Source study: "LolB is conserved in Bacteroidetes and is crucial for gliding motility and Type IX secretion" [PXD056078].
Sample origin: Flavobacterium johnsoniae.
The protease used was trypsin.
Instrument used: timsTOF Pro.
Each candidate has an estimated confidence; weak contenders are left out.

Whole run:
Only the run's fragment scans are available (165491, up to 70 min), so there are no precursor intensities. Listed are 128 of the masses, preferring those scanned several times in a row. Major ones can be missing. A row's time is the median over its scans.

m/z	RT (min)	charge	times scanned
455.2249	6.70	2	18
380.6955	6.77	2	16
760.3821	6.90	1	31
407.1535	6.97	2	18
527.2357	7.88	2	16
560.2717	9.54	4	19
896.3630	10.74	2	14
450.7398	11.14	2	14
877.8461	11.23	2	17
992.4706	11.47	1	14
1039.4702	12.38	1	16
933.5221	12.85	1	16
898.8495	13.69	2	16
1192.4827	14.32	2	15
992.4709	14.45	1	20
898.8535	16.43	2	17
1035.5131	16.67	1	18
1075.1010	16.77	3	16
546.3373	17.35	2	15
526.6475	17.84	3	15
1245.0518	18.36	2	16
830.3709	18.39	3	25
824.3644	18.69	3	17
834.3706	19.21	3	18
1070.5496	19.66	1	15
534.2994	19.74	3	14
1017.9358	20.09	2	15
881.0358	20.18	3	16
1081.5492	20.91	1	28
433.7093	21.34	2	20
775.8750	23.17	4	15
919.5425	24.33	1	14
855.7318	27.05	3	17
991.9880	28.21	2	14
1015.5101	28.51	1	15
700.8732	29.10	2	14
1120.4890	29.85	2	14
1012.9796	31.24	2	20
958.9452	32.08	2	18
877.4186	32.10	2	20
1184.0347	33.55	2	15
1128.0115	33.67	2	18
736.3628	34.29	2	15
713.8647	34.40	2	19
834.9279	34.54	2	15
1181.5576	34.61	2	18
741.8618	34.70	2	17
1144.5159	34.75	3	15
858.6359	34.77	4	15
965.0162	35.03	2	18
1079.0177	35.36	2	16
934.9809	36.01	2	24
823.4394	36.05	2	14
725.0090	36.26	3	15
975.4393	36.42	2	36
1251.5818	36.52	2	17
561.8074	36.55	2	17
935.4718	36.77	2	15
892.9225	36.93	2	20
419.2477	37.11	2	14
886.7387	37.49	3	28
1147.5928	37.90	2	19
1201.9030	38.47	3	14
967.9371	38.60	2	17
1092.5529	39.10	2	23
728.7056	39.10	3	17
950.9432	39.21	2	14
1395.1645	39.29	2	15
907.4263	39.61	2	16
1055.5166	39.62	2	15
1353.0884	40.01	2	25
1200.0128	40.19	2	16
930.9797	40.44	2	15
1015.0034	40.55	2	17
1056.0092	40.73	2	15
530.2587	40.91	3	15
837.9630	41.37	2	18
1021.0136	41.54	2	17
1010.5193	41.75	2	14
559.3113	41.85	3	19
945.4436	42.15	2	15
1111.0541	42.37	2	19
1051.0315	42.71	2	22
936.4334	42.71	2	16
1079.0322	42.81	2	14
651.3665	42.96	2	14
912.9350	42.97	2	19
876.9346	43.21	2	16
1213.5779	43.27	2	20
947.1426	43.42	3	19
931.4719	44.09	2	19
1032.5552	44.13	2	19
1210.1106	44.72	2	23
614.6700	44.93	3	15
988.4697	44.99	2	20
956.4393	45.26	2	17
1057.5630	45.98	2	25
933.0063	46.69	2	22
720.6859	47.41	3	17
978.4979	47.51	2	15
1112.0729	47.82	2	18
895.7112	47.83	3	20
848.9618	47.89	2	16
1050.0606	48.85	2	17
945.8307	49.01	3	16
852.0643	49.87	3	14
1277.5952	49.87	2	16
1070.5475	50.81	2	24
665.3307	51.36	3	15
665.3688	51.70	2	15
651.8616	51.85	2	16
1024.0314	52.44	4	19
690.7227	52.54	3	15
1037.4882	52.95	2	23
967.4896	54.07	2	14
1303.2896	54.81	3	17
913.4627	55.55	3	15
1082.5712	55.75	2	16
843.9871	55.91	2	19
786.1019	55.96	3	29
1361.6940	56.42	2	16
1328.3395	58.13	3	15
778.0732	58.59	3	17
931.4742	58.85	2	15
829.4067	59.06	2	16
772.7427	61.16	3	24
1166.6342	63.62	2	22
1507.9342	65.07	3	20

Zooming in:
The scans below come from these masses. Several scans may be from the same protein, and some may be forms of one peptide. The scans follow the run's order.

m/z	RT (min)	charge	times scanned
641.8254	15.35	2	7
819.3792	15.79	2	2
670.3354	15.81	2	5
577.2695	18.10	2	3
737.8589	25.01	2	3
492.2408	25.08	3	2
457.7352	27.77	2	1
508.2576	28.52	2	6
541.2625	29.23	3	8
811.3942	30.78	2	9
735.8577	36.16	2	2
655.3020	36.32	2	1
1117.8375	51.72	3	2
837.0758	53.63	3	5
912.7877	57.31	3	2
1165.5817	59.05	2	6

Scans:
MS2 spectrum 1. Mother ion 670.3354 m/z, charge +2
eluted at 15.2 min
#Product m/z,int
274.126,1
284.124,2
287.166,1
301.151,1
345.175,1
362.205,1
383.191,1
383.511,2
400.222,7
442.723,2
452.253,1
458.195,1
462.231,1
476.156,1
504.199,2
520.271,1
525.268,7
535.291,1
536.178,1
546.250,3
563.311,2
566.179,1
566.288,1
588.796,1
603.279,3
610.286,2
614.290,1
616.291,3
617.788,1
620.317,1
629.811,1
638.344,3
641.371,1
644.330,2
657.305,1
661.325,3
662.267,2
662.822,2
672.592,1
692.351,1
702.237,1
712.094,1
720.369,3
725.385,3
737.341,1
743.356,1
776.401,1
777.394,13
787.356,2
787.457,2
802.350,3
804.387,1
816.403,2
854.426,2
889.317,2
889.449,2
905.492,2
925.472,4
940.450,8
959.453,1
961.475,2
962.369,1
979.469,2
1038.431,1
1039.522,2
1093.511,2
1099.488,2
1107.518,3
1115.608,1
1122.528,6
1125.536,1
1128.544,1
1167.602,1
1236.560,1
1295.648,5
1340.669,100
Peptide call: DK(+57.02)VYGPGNAYAK 0.65; else (+57.02)-DKVYGPGNAYAK 0.20; else D(+57.02)KVYGPGNAYAK 0.05
Same sequence; the site is what is uncertain.
Annotation for the first candidate:
- y8, 777.394
- y9, 940.450
- b3, 400.222
- b10, 1122.528
- prec-H2O++, 661.325
- b5-NH3, 603.279
- y7, 720.369
- b4-NH3, 546.250
- b2-NH3, 284.124
- y10, 1039.522
- b3-NH3, 383.191
- b9, 959.453
- y5, 566.288
- y10++, 520.271
- b2, 301.151
- y4, 452.253

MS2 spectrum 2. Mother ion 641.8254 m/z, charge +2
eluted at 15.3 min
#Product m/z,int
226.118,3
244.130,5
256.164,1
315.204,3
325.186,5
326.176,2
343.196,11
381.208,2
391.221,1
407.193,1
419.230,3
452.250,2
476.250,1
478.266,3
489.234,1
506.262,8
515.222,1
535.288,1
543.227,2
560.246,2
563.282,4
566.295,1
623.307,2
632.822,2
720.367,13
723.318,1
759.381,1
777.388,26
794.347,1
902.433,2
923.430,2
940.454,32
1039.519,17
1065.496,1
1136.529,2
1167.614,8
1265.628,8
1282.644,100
Peptide call: DKVYGPGNAYAK 0.99
Annotation:
- prec, 1282.644
- y9, 940.454
- y8, 777.388
- y10, 1039.519
- y7, 720.367
- b3, 343.196
- b4, 506.262
- y11, 1167.614
- b2, 244.130
- b3-H2O, 325.186
- b5, 563.282
- a4, 478.266
- a3, 315.204
- b2-H2O, 226.118
- b9, 902.433
- y3, 381.208
- y4, 452.250
- prec-H2O++, 632.822
- b3-NH3, 326.176
- b11, 1136.529
- y9-NH3, 923.430
- y6, 623.307
- b10, 1065.496
- b4-NH3, 489.234
- b8-H2O++, 407.193
- y5, 566.295
- a5, 535.288

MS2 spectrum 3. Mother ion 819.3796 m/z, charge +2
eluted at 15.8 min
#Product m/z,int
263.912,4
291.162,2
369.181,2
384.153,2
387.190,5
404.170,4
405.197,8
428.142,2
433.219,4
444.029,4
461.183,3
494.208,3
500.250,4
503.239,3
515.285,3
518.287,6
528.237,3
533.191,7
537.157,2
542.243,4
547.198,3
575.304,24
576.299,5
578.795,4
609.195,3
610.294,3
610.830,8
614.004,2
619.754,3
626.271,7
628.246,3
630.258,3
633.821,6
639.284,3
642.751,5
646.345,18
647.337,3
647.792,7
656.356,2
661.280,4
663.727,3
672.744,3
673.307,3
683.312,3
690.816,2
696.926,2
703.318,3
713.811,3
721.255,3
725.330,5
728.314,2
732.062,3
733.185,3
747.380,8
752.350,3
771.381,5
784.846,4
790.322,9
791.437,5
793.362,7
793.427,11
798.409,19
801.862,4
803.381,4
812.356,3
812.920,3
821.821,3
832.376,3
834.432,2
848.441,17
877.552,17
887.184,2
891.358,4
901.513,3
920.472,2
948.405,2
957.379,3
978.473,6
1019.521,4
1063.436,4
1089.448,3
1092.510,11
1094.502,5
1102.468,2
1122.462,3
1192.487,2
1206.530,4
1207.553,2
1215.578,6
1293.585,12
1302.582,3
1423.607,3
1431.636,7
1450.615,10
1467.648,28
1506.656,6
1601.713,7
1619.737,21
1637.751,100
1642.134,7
Peptide call: AVSSSNDETTAGIEEK 0.99
Annotation:
- prec, 1637.751
- y14, 1467.648
- y5, 575.304
- y6, 646.345
- y8, 848.441
- y12, 1293.585
- y10, 1092.510
- y14-NH3, 1450.615
- b8, 790.322
- y7, 747.380
- y3, 405.197
- y4, 518.287
- y3-H2O, 387.190
- y14-H2O++, 725.330
- b7, 661.280
- y11, 1206.530
- b11, 1063.436
- b9, 891.358
- b6-H2O, 528.237
- b12-H2O, 1102.468
- y13++, 690.816

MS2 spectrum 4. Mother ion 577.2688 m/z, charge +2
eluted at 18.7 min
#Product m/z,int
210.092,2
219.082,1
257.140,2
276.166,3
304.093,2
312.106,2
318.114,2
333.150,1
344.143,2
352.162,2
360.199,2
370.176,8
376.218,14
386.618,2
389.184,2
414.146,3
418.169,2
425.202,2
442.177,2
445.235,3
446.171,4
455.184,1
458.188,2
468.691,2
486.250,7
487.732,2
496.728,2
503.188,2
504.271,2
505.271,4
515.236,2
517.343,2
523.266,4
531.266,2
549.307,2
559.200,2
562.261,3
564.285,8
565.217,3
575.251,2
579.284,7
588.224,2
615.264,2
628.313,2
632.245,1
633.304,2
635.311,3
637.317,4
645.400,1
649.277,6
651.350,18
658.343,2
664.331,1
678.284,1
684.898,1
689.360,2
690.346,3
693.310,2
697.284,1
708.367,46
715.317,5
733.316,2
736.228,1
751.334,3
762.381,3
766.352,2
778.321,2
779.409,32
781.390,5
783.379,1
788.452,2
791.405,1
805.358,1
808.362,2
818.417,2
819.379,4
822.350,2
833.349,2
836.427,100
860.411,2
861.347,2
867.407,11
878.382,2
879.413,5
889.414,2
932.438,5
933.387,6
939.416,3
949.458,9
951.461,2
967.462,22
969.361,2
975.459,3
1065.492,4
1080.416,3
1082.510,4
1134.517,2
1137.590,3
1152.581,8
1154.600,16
Peptide call: ADMGAGFQTQK 0.99
Annotation:
- y8, 836.427
- y6, 708.367
- y7, 779.409
- y9, 967.462
- y5, 651.350
- y3, 376.218
- y9-H2O, 949.458
- y10, 1082.510
- b5, 446.171
- y7-NH3, 762.381
- y6-H2O, 690.346
- b6, 503.188
- b9-H2O, 861.347
- y8-H2O, 818.417
- y4, 504.271
- b3, 318.114
- b8, 778.321
- b7-H2O, 632.245

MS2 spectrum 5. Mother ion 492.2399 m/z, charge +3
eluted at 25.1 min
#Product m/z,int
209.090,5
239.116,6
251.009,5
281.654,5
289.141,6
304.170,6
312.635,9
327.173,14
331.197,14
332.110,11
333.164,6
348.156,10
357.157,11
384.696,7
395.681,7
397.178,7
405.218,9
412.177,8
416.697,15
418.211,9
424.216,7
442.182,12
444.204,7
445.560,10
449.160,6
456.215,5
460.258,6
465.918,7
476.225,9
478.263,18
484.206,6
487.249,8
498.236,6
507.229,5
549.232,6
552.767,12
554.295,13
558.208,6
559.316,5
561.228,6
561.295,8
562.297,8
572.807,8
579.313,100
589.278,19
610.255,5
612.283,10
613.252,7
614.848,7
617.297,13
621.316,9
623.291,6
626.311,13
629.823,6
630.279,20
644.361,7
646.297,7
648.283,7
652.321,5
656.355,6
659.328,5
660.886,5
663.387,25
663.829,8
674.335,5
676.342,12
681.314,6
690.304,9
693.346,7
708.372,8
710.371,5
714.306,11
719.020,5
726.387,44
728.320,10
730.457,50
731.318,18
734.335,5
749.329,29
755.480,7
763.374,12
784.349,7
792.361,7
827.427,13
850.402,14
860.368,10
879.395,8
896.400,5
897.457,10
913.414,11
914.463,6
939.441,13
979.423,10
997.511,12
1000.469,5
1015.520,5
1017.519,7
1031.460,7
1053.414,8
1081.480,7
Peptide call: SEDKTSTFTFSPK 0.99
Annotation:
- y5, 579.313
- y6, 726.387
- b7, 749.329
- b6-H2O, 630.279
- y4, 478.263
- b7-H2O, 731.318
- y3, 331.197
- y7, 827.427
- y9-H2O, 997.511
- b3, 332.110
- b9-H2O, 979.423
- y11-NH3++, 621.316
- y7-H2O++, 405.218
- y6-H2O, 708.372
- y5-NH3, 562.297
- y5-H2O, 561.295
- b6, 648.283
- y11++, 629.823
- y8, 914.463
- y4-H2O, 460.258
- b8, 896.400
- y9, 1015.520

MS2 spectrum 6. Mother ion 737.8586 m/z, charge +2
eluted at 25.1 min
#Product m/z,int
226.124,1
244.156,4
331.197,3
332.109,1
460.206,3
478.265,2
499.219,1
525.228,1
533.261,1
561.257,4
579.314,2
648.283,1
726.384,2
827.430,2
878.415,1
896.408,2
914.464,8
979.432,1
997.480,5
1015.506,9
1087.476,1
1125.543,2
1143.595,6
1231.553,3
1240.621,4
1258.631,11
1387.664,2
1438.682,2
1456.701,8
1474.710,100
The same neutral mass as scan 5, at another charge and at about the same time. Shared peaks include that scan's b8, y3, y4, y5, y6, y7, y8 and y9.
Peptide call: SEDKTSTFTFSPK 0.99
Annotation:
- prec, 1474.710
- y11, 1258.631
- y9, 1015.506
- y8, 914.464
- y10, 1143.595
- b5, 561.257
- y11-H2O, 1240.621
- b4, 460.206
- y3, 331.197
- b11, 1231.553
- y6, 726.384
- y5, 579.314
- y7, 827.430
- y12, 1387.664
- y4, 478.265
- b8, 896.408
- b6, 648.283
- b9-H2O, 979.432
- b9++, 499.219
- b3, 332.109

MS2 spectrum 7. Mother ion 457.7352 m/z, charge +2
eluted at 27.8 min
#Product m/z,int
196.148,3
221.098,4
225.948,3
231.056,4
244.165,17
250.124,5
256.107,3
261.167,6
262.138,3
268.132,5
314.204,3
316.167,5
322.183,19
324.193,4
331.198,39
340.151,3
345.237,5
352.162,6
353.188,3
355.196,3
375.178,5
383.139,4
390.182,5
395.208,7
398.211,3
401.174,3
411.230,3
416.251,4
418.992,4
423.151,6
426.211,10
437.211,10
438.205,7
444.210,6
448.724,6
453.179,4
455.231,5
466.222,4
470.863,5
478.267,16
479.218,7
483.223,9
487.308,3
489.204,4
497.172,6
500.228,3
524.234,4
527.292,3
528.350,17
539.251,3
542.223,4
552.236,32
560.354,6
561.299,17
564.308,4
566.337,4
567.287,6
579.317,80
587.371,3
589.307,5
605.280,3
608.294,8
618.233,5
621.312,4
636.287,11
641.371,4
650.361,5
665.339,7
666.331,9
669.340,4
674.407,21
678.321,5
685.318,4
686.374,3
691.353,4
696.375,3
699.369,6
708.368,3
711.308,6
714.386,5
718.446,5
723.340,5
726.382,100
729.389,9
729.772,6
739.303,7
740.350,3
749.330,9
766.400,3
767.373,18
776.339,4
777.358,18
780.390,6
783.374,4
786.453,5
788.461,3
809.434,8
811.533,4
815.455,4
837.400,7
Relative to scan 5, the neutral mass is about 560.24 Da lighter. The peaks in common include that scan's y3, y4, y5 and y6.
Peptide call: STFTFSPK 0.98
Annotation:
- y6, 726.382
- y5, 579.317
- y3, 331.198
- y2, 244.165
- y5-H2O, 561.299
- y4, 478.267
- b4, 437.211
- int. FTFS, 483.223
- y7-H2O, 809.434
- prec-H2O++, 448.724
- y6-H2O, 708.368

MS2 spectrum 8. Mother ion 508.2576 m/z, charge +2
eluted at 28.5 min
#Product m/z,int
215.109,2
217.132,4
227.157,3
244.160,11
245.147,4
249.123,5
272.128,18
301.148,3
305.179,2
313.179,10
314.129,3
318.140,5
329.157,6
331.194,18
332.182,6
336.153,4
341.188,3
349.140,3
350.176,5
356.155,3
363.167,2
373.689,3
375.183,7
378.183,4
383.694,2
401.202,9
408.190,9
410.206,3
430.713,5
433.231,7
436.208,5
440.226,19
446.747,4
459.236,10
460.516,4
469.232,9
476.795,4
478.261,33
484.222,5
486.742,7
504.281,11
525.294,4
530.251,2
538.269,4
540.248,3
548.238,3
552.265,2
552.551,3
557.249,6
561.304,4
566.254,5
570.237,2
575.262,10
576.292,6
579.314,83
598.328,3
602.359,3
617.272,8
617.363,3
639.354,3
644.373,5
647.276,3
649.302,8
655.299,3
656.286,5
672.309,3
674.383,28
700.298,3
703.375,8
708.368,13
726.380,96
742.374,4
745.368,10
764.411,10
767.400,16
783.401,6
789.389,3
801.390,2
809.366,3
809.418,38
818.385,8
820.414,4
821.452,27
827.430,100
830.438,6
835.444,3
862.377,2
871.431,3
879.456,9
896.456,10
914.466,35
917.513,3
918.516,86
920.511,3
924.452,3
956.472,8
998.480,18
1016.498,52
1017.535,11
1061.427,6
Against scan 7, the neutral mass is about 101.04 Da heavier. The peaks in common include scan 7's y3, y4, y5 and y6.
Peptide call: TSTFTFSPK 0.99
Annotation:
- y7, 827.430
- y6, 726.380
- y5, 579.314
- y7-H2O, 809.418
- y8, 914.466
- y4, 478.261
- b3-H2O, 272.128
- y3, 331.194
- y6-H2O, 708.368
- y8-H2O, 896.456
- int. TF, 249.123
- y5-H2O, 561.304
- int. STF, 336.153

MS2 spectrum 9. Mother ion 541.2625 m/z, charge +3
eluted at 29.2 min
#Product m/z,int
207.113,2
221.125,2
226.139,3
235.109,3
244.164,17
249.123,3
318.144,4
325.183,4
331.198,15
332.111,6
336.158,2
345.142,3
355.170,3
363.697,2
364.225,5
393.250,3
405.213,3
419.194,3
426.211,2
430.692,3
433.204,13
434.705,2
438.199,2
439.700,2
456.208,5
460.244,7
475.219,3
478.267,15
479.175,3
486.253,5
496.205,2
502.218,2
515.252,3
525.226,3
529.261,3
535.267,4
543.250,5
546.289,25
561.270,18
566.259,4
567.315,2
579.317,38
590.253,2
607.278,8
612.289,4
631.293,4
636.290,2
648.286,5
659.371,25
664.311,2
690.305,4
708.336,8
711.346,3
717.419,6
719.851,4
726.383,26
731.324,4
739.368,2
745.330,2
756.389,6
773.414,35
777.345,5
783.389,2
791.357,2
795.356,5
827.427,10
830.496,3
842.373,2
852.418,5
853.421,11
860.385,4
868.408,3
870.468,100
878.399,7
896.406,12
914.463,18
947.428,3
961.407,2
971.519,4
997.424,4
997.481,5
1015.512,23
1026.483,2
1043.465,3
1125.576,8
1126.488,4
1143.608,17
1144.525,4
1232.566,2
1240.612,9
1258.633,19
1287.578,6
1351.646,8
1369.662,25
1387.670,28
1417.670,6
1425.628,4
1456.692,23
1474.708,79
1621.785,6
Relative to scan 6, the neutral mass is about 147.06 Da heavier. Recurring here: scan 6's y5, y6, y7, y8, y9, y10, y11 and y12. Shifted by that mass: that scan's b3 to 479.175 (b4 here), b4 to 607.278 (b5 here), b6 to 795.356 (b7 here), b8 to 1043.465 (b9 here).
Peptide call: FSEDKTSTFTFSPK 0.99
Annotation:
- y13, 1474.708
- y5, 579.317
- y12, 1387.670
- y6, 726.383
- y12-H2O, 1369.662
- y13-H2O, 1456.692
- y9, 1015.512
- y11, 1258.633
- y8, 914.463
- y10, 1143.608
- y2, 244.164
- y3, 331.198
- y4, 478.267
- b8, 896.406
- y7, 827.427
- y11-H2O, 1240.612
- b5, 607.278
- y10-H2O, 1125.576
- b8-H2O, 878.399
- prec, 1621.785
- int. SED, 332.111
- b7-H2O, 777.345
- y9-H2O, 997.481
- b7, 795.356
- prec-H2O+++, 535.267
- b6-H2O, 690.305
- b10-H2O, 1126.488
- b10, 1144.525
- b9, 1043.465
- b4, 479.175
- int. TF, 249.123
- y7-H2O++, 405.213
- a8, 868.408
- b2, 235.109
- a2, 207.113
- a3, 336.158
- y6++, 363.697
- b8-H2O++, 439.700
- b5-NH3, 590.253

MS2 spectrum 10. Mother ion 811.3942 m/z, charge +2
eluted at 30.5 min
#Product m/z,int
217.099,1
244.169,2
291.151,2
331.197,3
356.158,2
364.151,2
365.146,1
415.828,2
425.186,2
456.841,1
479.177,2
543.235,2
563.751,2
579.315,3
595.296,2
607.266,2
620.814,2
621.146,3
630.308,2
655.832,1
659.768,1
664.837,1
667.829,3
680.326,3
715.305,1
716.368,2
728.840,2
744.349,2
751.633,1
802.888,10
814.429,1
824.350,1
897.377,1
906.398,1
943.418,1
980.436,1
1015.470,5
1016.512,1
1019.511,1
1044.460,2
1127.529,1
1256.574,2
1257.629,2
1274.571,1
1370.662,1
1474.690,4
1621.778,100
Same neutral mass as scan 9, in a different charge state. Recurring here: scan 9's b4, b5, y2, y3, y5 and y13.
Peptide call: FSEDKTSTFTFSPK 0.99
Annotation:
- prec, 1621.778
- prec-NH3++, 802.888
- y13, 1474.690
- y5, 579.315
- y3, 331.197
- y2, 244.169
- y11-H2O++, 620.814
- b4, 479.177
- b3, 364.151
- y13-H2O++, 728.840
- b10-H2O++, 563.751
- b5, 607.266
- b2-H2O, 217.099
- y12-NH3, 1370.662
- b11-NH3, 1274.571

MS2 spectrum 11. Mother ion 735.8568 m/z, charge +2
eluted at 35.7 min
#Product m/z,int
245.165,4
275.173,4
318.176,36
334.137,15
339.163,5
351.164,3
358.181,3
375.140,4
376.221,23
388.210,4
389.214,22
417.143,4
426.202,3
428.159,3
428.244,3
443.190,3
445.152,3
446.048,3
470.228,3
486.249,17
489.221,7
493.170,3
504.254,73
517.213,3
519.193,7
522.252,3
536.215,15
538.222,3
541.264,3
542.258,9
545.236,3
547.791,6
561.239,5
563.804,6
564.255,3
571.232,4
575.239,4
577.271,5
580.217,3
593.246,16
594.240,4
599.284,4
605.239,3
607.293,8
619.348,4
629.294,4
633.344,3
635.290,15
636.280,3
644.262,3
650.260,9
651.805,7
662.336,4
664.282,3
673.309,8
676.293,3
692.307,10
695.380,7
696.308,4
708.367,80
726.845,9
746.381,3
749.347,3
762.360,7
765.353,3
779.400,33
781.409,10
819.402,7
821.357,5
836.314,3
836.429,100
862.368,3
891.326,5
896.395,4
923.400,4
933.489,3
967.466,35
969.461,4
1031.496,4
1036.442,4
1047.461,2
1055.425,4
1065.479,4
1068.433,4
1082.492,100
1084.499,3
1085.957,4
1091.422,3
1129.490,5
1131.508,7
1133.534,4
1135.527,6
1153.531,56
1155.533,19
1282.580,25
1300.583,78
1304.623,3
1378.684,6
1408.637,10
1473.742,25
Relative to scan 4, the neutral mass is about 317.18 Da heavier. Shared peaks include that scan's y3, y6, y7, y8, y9 and y10. Moved by the same mass: scan 4's b3 to 635.290 (b6 here).
Peptide call: AVFADMGAGFQTQK 0.99
Annotation:
- y8, 836.429
- y10, 1082.492
- y6, 708.367
- y12, 1300.583
- b5, 504.254
- y11, 1153.531
- b3, 318.176
- y9, 967.466
- y7, 779.400
- y12-H2O, 1282.580
- y3, 376.221
- b4, 389.214
- int. FAD, 334.137
- b6, 635.290
- b7, 692.307
- prec-H2O++, 726.845
- a6, 607.293
- y8-NH3, 819.402
- y11-H2O, 1135.527
- y11++, 577.271
- y10-NH3, 1065.479
- y2, 275.173
- y5-H2O, 633.344

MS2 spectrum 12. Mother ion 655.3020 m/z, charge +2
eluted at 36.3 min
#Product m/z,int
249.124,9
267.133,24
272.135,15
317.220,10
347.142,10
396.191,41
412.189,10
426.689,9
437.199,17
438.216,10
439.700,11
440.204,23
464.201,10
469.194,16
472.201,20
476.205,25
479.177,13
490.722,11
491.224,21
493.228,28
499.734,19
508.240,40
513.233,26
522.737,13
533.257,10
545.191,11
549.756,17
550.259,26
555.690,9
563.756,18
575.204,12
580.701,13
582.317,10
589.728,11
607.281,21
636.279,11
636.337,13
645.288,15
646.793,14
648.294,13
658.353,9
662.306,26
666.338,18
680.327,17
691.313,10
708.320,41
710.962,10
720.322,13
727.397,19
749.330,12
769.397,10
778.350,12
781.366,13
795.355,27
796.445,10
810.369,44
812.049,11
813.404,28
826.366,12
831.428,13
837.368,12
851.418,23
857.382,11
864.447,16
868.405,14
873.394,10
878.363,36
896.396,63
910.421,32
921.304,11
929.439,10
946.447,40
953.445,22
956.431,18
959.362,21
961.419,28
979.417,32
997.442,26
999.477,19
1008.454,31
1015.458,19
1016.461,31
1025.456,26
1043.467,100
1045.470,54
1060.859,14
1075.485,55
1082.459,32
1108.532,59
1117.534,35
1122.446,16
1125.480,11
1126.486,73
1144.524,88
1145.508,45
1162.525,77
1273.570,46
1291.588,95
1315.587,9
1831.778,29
Against scan 9, this peptide measures about 312.18 Da lighter. Recurring here: scan 9's b4, b5, b7, b8, b9 and b10. Moved by the same mass: that scan's y5 to 267.133 (y2 here), y10 to 831.428 (y7 here), y11 to 946.447 (y8 here), y12 to 1075.485 (y9 here), y13 to 1162.525 (y10 here).
Peptide call: FSEDKTSTFTF 0.99
Annotation:
- b9, 1043.467
- b10, 1144.524
- y10, 1162.525
- b10-H2O, 1126.486
- b8, 896.396
- y9, 1075.485
- y10-NH3, 1145.508
- y3-H2O, 396.191
- b6, 708.320
- y8, 946.447
- y7-H2O, 813.404
- b7, 795.355
- b9-H2O++, 513.233
- b9-H2O, 1025.456
- y2, 267.133
- b5, 607.281
- b10-H2O++, 563.756
- a6, 680.327
- prec-NH3++, 646.793
- a8, 868.405
- y7, 831.428
- b4, 479.177
- b8-H2O++, 439.700
- y8-NH3, 929.439
- y2-H2O, 249.124

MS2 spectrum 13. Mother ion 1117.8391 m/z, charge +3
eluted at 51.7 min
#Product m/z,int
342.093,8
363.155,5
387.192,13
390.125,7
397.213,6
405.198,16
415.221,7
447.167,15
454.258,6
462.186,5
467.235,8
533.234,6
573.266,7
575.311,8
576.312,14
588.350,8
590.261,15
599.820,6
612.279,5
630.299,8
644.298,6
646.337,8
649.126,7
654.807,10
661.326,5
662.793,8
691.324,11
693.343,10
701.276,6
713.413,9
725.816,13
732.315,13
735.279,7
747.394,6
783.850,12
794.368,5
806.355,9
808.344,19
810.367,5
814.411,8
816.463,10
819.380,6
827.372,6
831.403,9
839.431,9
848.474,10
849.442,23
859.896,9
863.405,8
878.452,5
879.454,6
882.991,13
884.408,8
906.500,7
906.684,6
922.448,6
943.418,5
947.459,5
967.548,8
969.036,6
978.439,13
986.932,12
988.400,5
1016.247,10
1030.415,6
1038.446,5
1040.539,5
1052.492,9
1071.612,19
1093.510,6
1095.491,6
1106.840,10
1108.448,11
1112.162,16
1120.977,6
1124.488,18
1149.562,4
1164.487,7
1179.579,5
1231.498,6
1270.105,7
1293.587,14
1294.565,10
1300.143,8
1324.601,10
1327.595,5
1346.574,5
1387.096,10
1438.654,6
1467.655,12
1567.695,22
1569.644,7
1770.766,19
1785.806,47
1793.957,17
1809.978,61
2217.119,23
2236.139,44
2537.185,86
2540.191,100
Compared with scan 3, this peptide measures about 1713.75 Da heavier. Recurring here: scan 3's y3, y5, y6, y7, y12 and y14.
Peptide call: VGYQFNDNWTVGGEFAVSSSNDETTAGIEEK 0.90
Annotation:
- b16, 1785.806
- b14, 1567.695
- b9, 1124.488
- prec-NH3+++, 1112.162
- y3, 405.198
- y12, 1293.587
- y3-H2O, 387.192
- y14-NH3++, 725.816
- y15++, 783.850
- y14, 1467.655
- b6-H2O, 691.324
- b11, 1324.601
- b7-H2O, 806.355
- y8-NH3, 831.403
- y6, 646.337
- y5, 575.311
- y17-NH3++, 884.408
- y16++, 819.380
- y7, 747.394
- b13, 1438.654
- y16-H2O++, 810.367

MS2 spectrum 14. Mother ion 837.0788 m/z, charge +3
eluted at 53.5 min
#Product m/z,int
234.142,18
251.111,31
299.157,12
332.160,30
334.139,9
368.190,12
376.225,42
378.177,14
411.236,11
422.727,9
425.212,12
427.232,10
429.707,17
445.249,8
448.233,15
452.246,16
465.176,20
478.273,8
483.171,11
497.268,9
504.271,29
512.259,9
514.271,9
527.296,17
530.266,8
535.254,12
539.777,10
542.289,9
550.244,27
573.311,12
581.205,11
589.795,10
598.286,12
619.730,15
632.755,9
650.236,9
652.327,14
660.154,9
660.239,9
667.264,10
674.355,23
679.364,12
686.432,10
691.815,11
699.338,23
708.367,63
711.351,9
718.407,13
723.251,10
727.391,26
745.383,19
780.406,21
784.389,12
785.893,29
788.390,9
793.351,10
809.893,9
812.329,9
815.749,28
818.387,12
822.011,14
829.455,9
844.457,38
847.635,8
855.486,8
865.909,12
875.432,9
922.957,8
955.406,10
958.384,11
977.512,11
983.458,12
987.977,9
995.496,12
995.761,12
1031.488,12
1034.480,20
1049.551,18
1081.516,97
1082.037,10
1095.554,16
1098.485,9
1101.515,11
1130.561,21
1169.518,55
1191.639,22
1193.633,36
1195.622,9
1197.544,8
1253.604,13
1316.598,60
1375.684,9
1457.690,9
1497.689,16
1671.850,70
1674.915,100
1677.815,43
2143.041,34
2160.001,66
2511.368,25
Compared with scan 4, this peptide measures about 1355.69 Da heavier. The peaks in common include that scan's y3, y4 and y6.
Peptide call: YSVPLSQTFAVFADM(+15.99)GAGFQTQK 0.90
Annotation:
- y20, 2160.001
- y6, 708.367
- y12, 1316.598
- y11, 1169.518
- y3, 376.225
- b11, 1193.633
- y20-NH3, 2143.041
- b3-H2O, 332.160
- y4, 504.271
- y13-H2O++, 699.338
- y10-CH4SO, 1034.480
- y9, 983.458
- int. FAD, 334.139
- y10, 1098.485
- b5-H2O, 542.289

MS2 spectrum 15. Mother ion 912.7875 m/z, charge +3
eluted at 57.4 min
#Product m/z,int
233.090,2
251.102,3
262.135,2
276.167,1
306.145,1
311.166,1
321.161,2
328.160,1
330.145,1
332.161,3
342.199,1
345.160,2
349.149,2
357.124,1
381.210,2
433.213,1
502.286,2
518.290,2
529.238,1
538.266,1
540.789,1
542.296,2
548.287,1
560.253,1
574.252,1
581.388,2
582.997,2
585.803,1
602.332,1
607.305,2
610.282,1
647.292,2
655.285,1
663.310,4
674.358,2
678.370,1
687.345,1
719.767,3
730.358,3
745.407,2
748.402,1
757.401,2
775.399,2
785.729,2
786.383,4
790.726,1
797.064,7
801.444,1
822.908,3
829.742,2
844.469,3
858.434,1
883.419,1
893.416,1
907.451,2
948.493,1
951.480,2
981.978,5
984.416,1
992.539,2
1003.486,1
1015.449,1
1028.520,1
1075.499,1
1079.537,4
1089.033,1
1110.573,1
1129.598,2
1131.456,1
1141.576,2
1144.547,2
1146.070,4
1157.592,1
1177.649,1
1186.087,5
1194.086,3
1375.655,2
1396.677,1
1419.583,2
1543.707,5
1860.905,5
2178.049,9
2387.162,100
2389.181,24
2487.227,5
Peptide call: YSVPLSQTFAVFADMGAGFQTQKDK 0.99
Annotation:
- y22, 2387.162
- y17, 1860.905
- y14, 1543.707
- y10, 1079.537
- y12++, 663.310
- y22++, 1194.086
- b3-H2O, 332.161
- b2, 251.102
- b2-H2O, 233.090
- y8, 951.480
- b5-H2O, 542.296
- y2, 262.135
- b7-H2O, 757.401
- y4, 518.290
- b7, 775.399
- y20++, 1089.033
- b8-H2O, 858.434
- y13, 1396.677

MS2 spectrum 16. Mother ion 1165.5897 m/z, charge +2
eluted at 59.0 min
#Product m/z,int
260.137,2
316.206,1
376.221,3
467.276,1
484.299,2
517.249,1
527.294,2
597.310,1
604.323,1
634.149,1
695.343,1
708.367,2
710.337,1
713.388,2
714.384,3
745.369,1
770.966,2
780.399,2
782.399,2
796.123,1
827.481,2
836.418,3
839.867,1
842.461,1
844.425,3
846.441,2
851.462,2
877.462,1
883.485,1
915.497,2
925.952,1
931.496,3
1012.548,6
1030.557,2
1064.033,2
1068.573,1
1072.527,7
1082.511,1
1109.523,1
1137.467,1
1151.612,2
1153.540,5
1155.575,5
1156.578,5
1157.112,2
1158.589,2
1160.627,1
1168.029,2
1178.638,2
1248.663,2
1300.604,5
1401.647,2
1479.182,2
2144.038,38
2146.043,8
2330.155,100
Against scan 11, this peptide measures about 859.47 Da heavier. Recurring here: that scan's y3, y6, y8, y10, y11 and y12. Moved by the same mass: scan 11's b4 to 1248.663 (b12 here).
Peptide call: SVPLSQTFAVFADMGAGFQTQK 0.90
Annotation:
- prec, 2330.155
- y20, 2144.038
- y20++, 1072.527
- b10-H2O, 1012.548
- prec-H2O++, 1156.578
- y12, 1300.604
- y11, 1153.540
- y8, 836.418
- b9, 931.496
- y3, 376.221
- b10, 1030.557
- b12, 1248.663
- y20-NH3++, 1064.033
- y6, 708.367
- b7, 713.388
- y10, 1082.511

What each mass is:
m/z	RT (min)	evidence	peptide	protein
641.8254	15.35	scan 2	DKVYGPGNAYAK	Outer membrane protein beta-barrel domain-containing protein (O30488)
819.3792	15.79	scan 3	AVSSSNDETTAGIEEK	Outer membrane protein beta-barrel domain-containing protein (O30488)
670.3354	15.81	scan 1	DK(+57.02)VYGPGNAYAK (site uncertain)	Outer membrane protein beta-barrel domain-containing protein (O30488)
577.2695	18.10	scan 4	ADMGAGFQTQK	Outer membrane protein beta-barrel domain-containing protein (O30488)
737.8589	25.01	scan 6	SEDKTSTFTFSPK	Outer membrane protein beta-barrel domain-containing protein (O30488)
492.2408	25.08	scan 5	SEDKTSTFTFSPK	Outer membrane protein beta-barrel domain-containing protein (O30488)
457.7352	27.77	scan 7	STFTFSPK	Outer membrane protein beta-barrel domain-containing protein (O30488)
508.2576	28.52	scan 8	TSTFTFSPK	Outer membrane protein beta-barrel domain-containing protein (O30488)
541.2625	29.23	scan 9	FSEDKTSTFTFSPK	Outer membrane protein beta-barrel domain-containing protein (O30488)
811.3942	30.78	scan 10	FSEDKTSTFTFSPK	Outer membrane protein beta-barrel domain-containing protein (O30488)
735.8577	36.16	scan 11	AVFADMGAGFQTQK	Outer membrane protein beta-barrel domain-containing protein (O30488)
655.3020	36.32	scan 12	FSEDKTSTFTF	Outer membrane protein beta-barrel domain-containing protein (O30488)
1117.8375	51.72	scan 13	VGYQFNDNWTVGGEFAVSSSNDETTAGIEEK	Outer membrane protein beta-barrel domain-containing protein (O30488)
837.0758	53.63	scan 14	YSVPLSQTFAVFADM(+15.99)GAGFQTQK	Outer membrane protein beta-barrel domain-containing protein (O30488)
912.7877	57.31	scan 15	YSVPLSQTFAVFADMGAGFQTQKDK	Outer membrane protein beta-barrel domain-containing protein (O30488)
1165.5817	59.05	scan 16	SVPLSQTFAVFADMGAGFQTQK	Outer membrane protein beta-barrel domain-containing protein (O30488)

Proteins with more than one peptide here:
- Scans 1, 2, 3, 4, 5, 6, 7, 8, 9, 10, 11, 12, 13, 14, 15 and 16: 13 peptides of Outer membrane protein beta-barrel domain-containing protein (SAMN05444388_101417, O30488). These scans cover residues 40-84 and 96-130 of its 194 residues.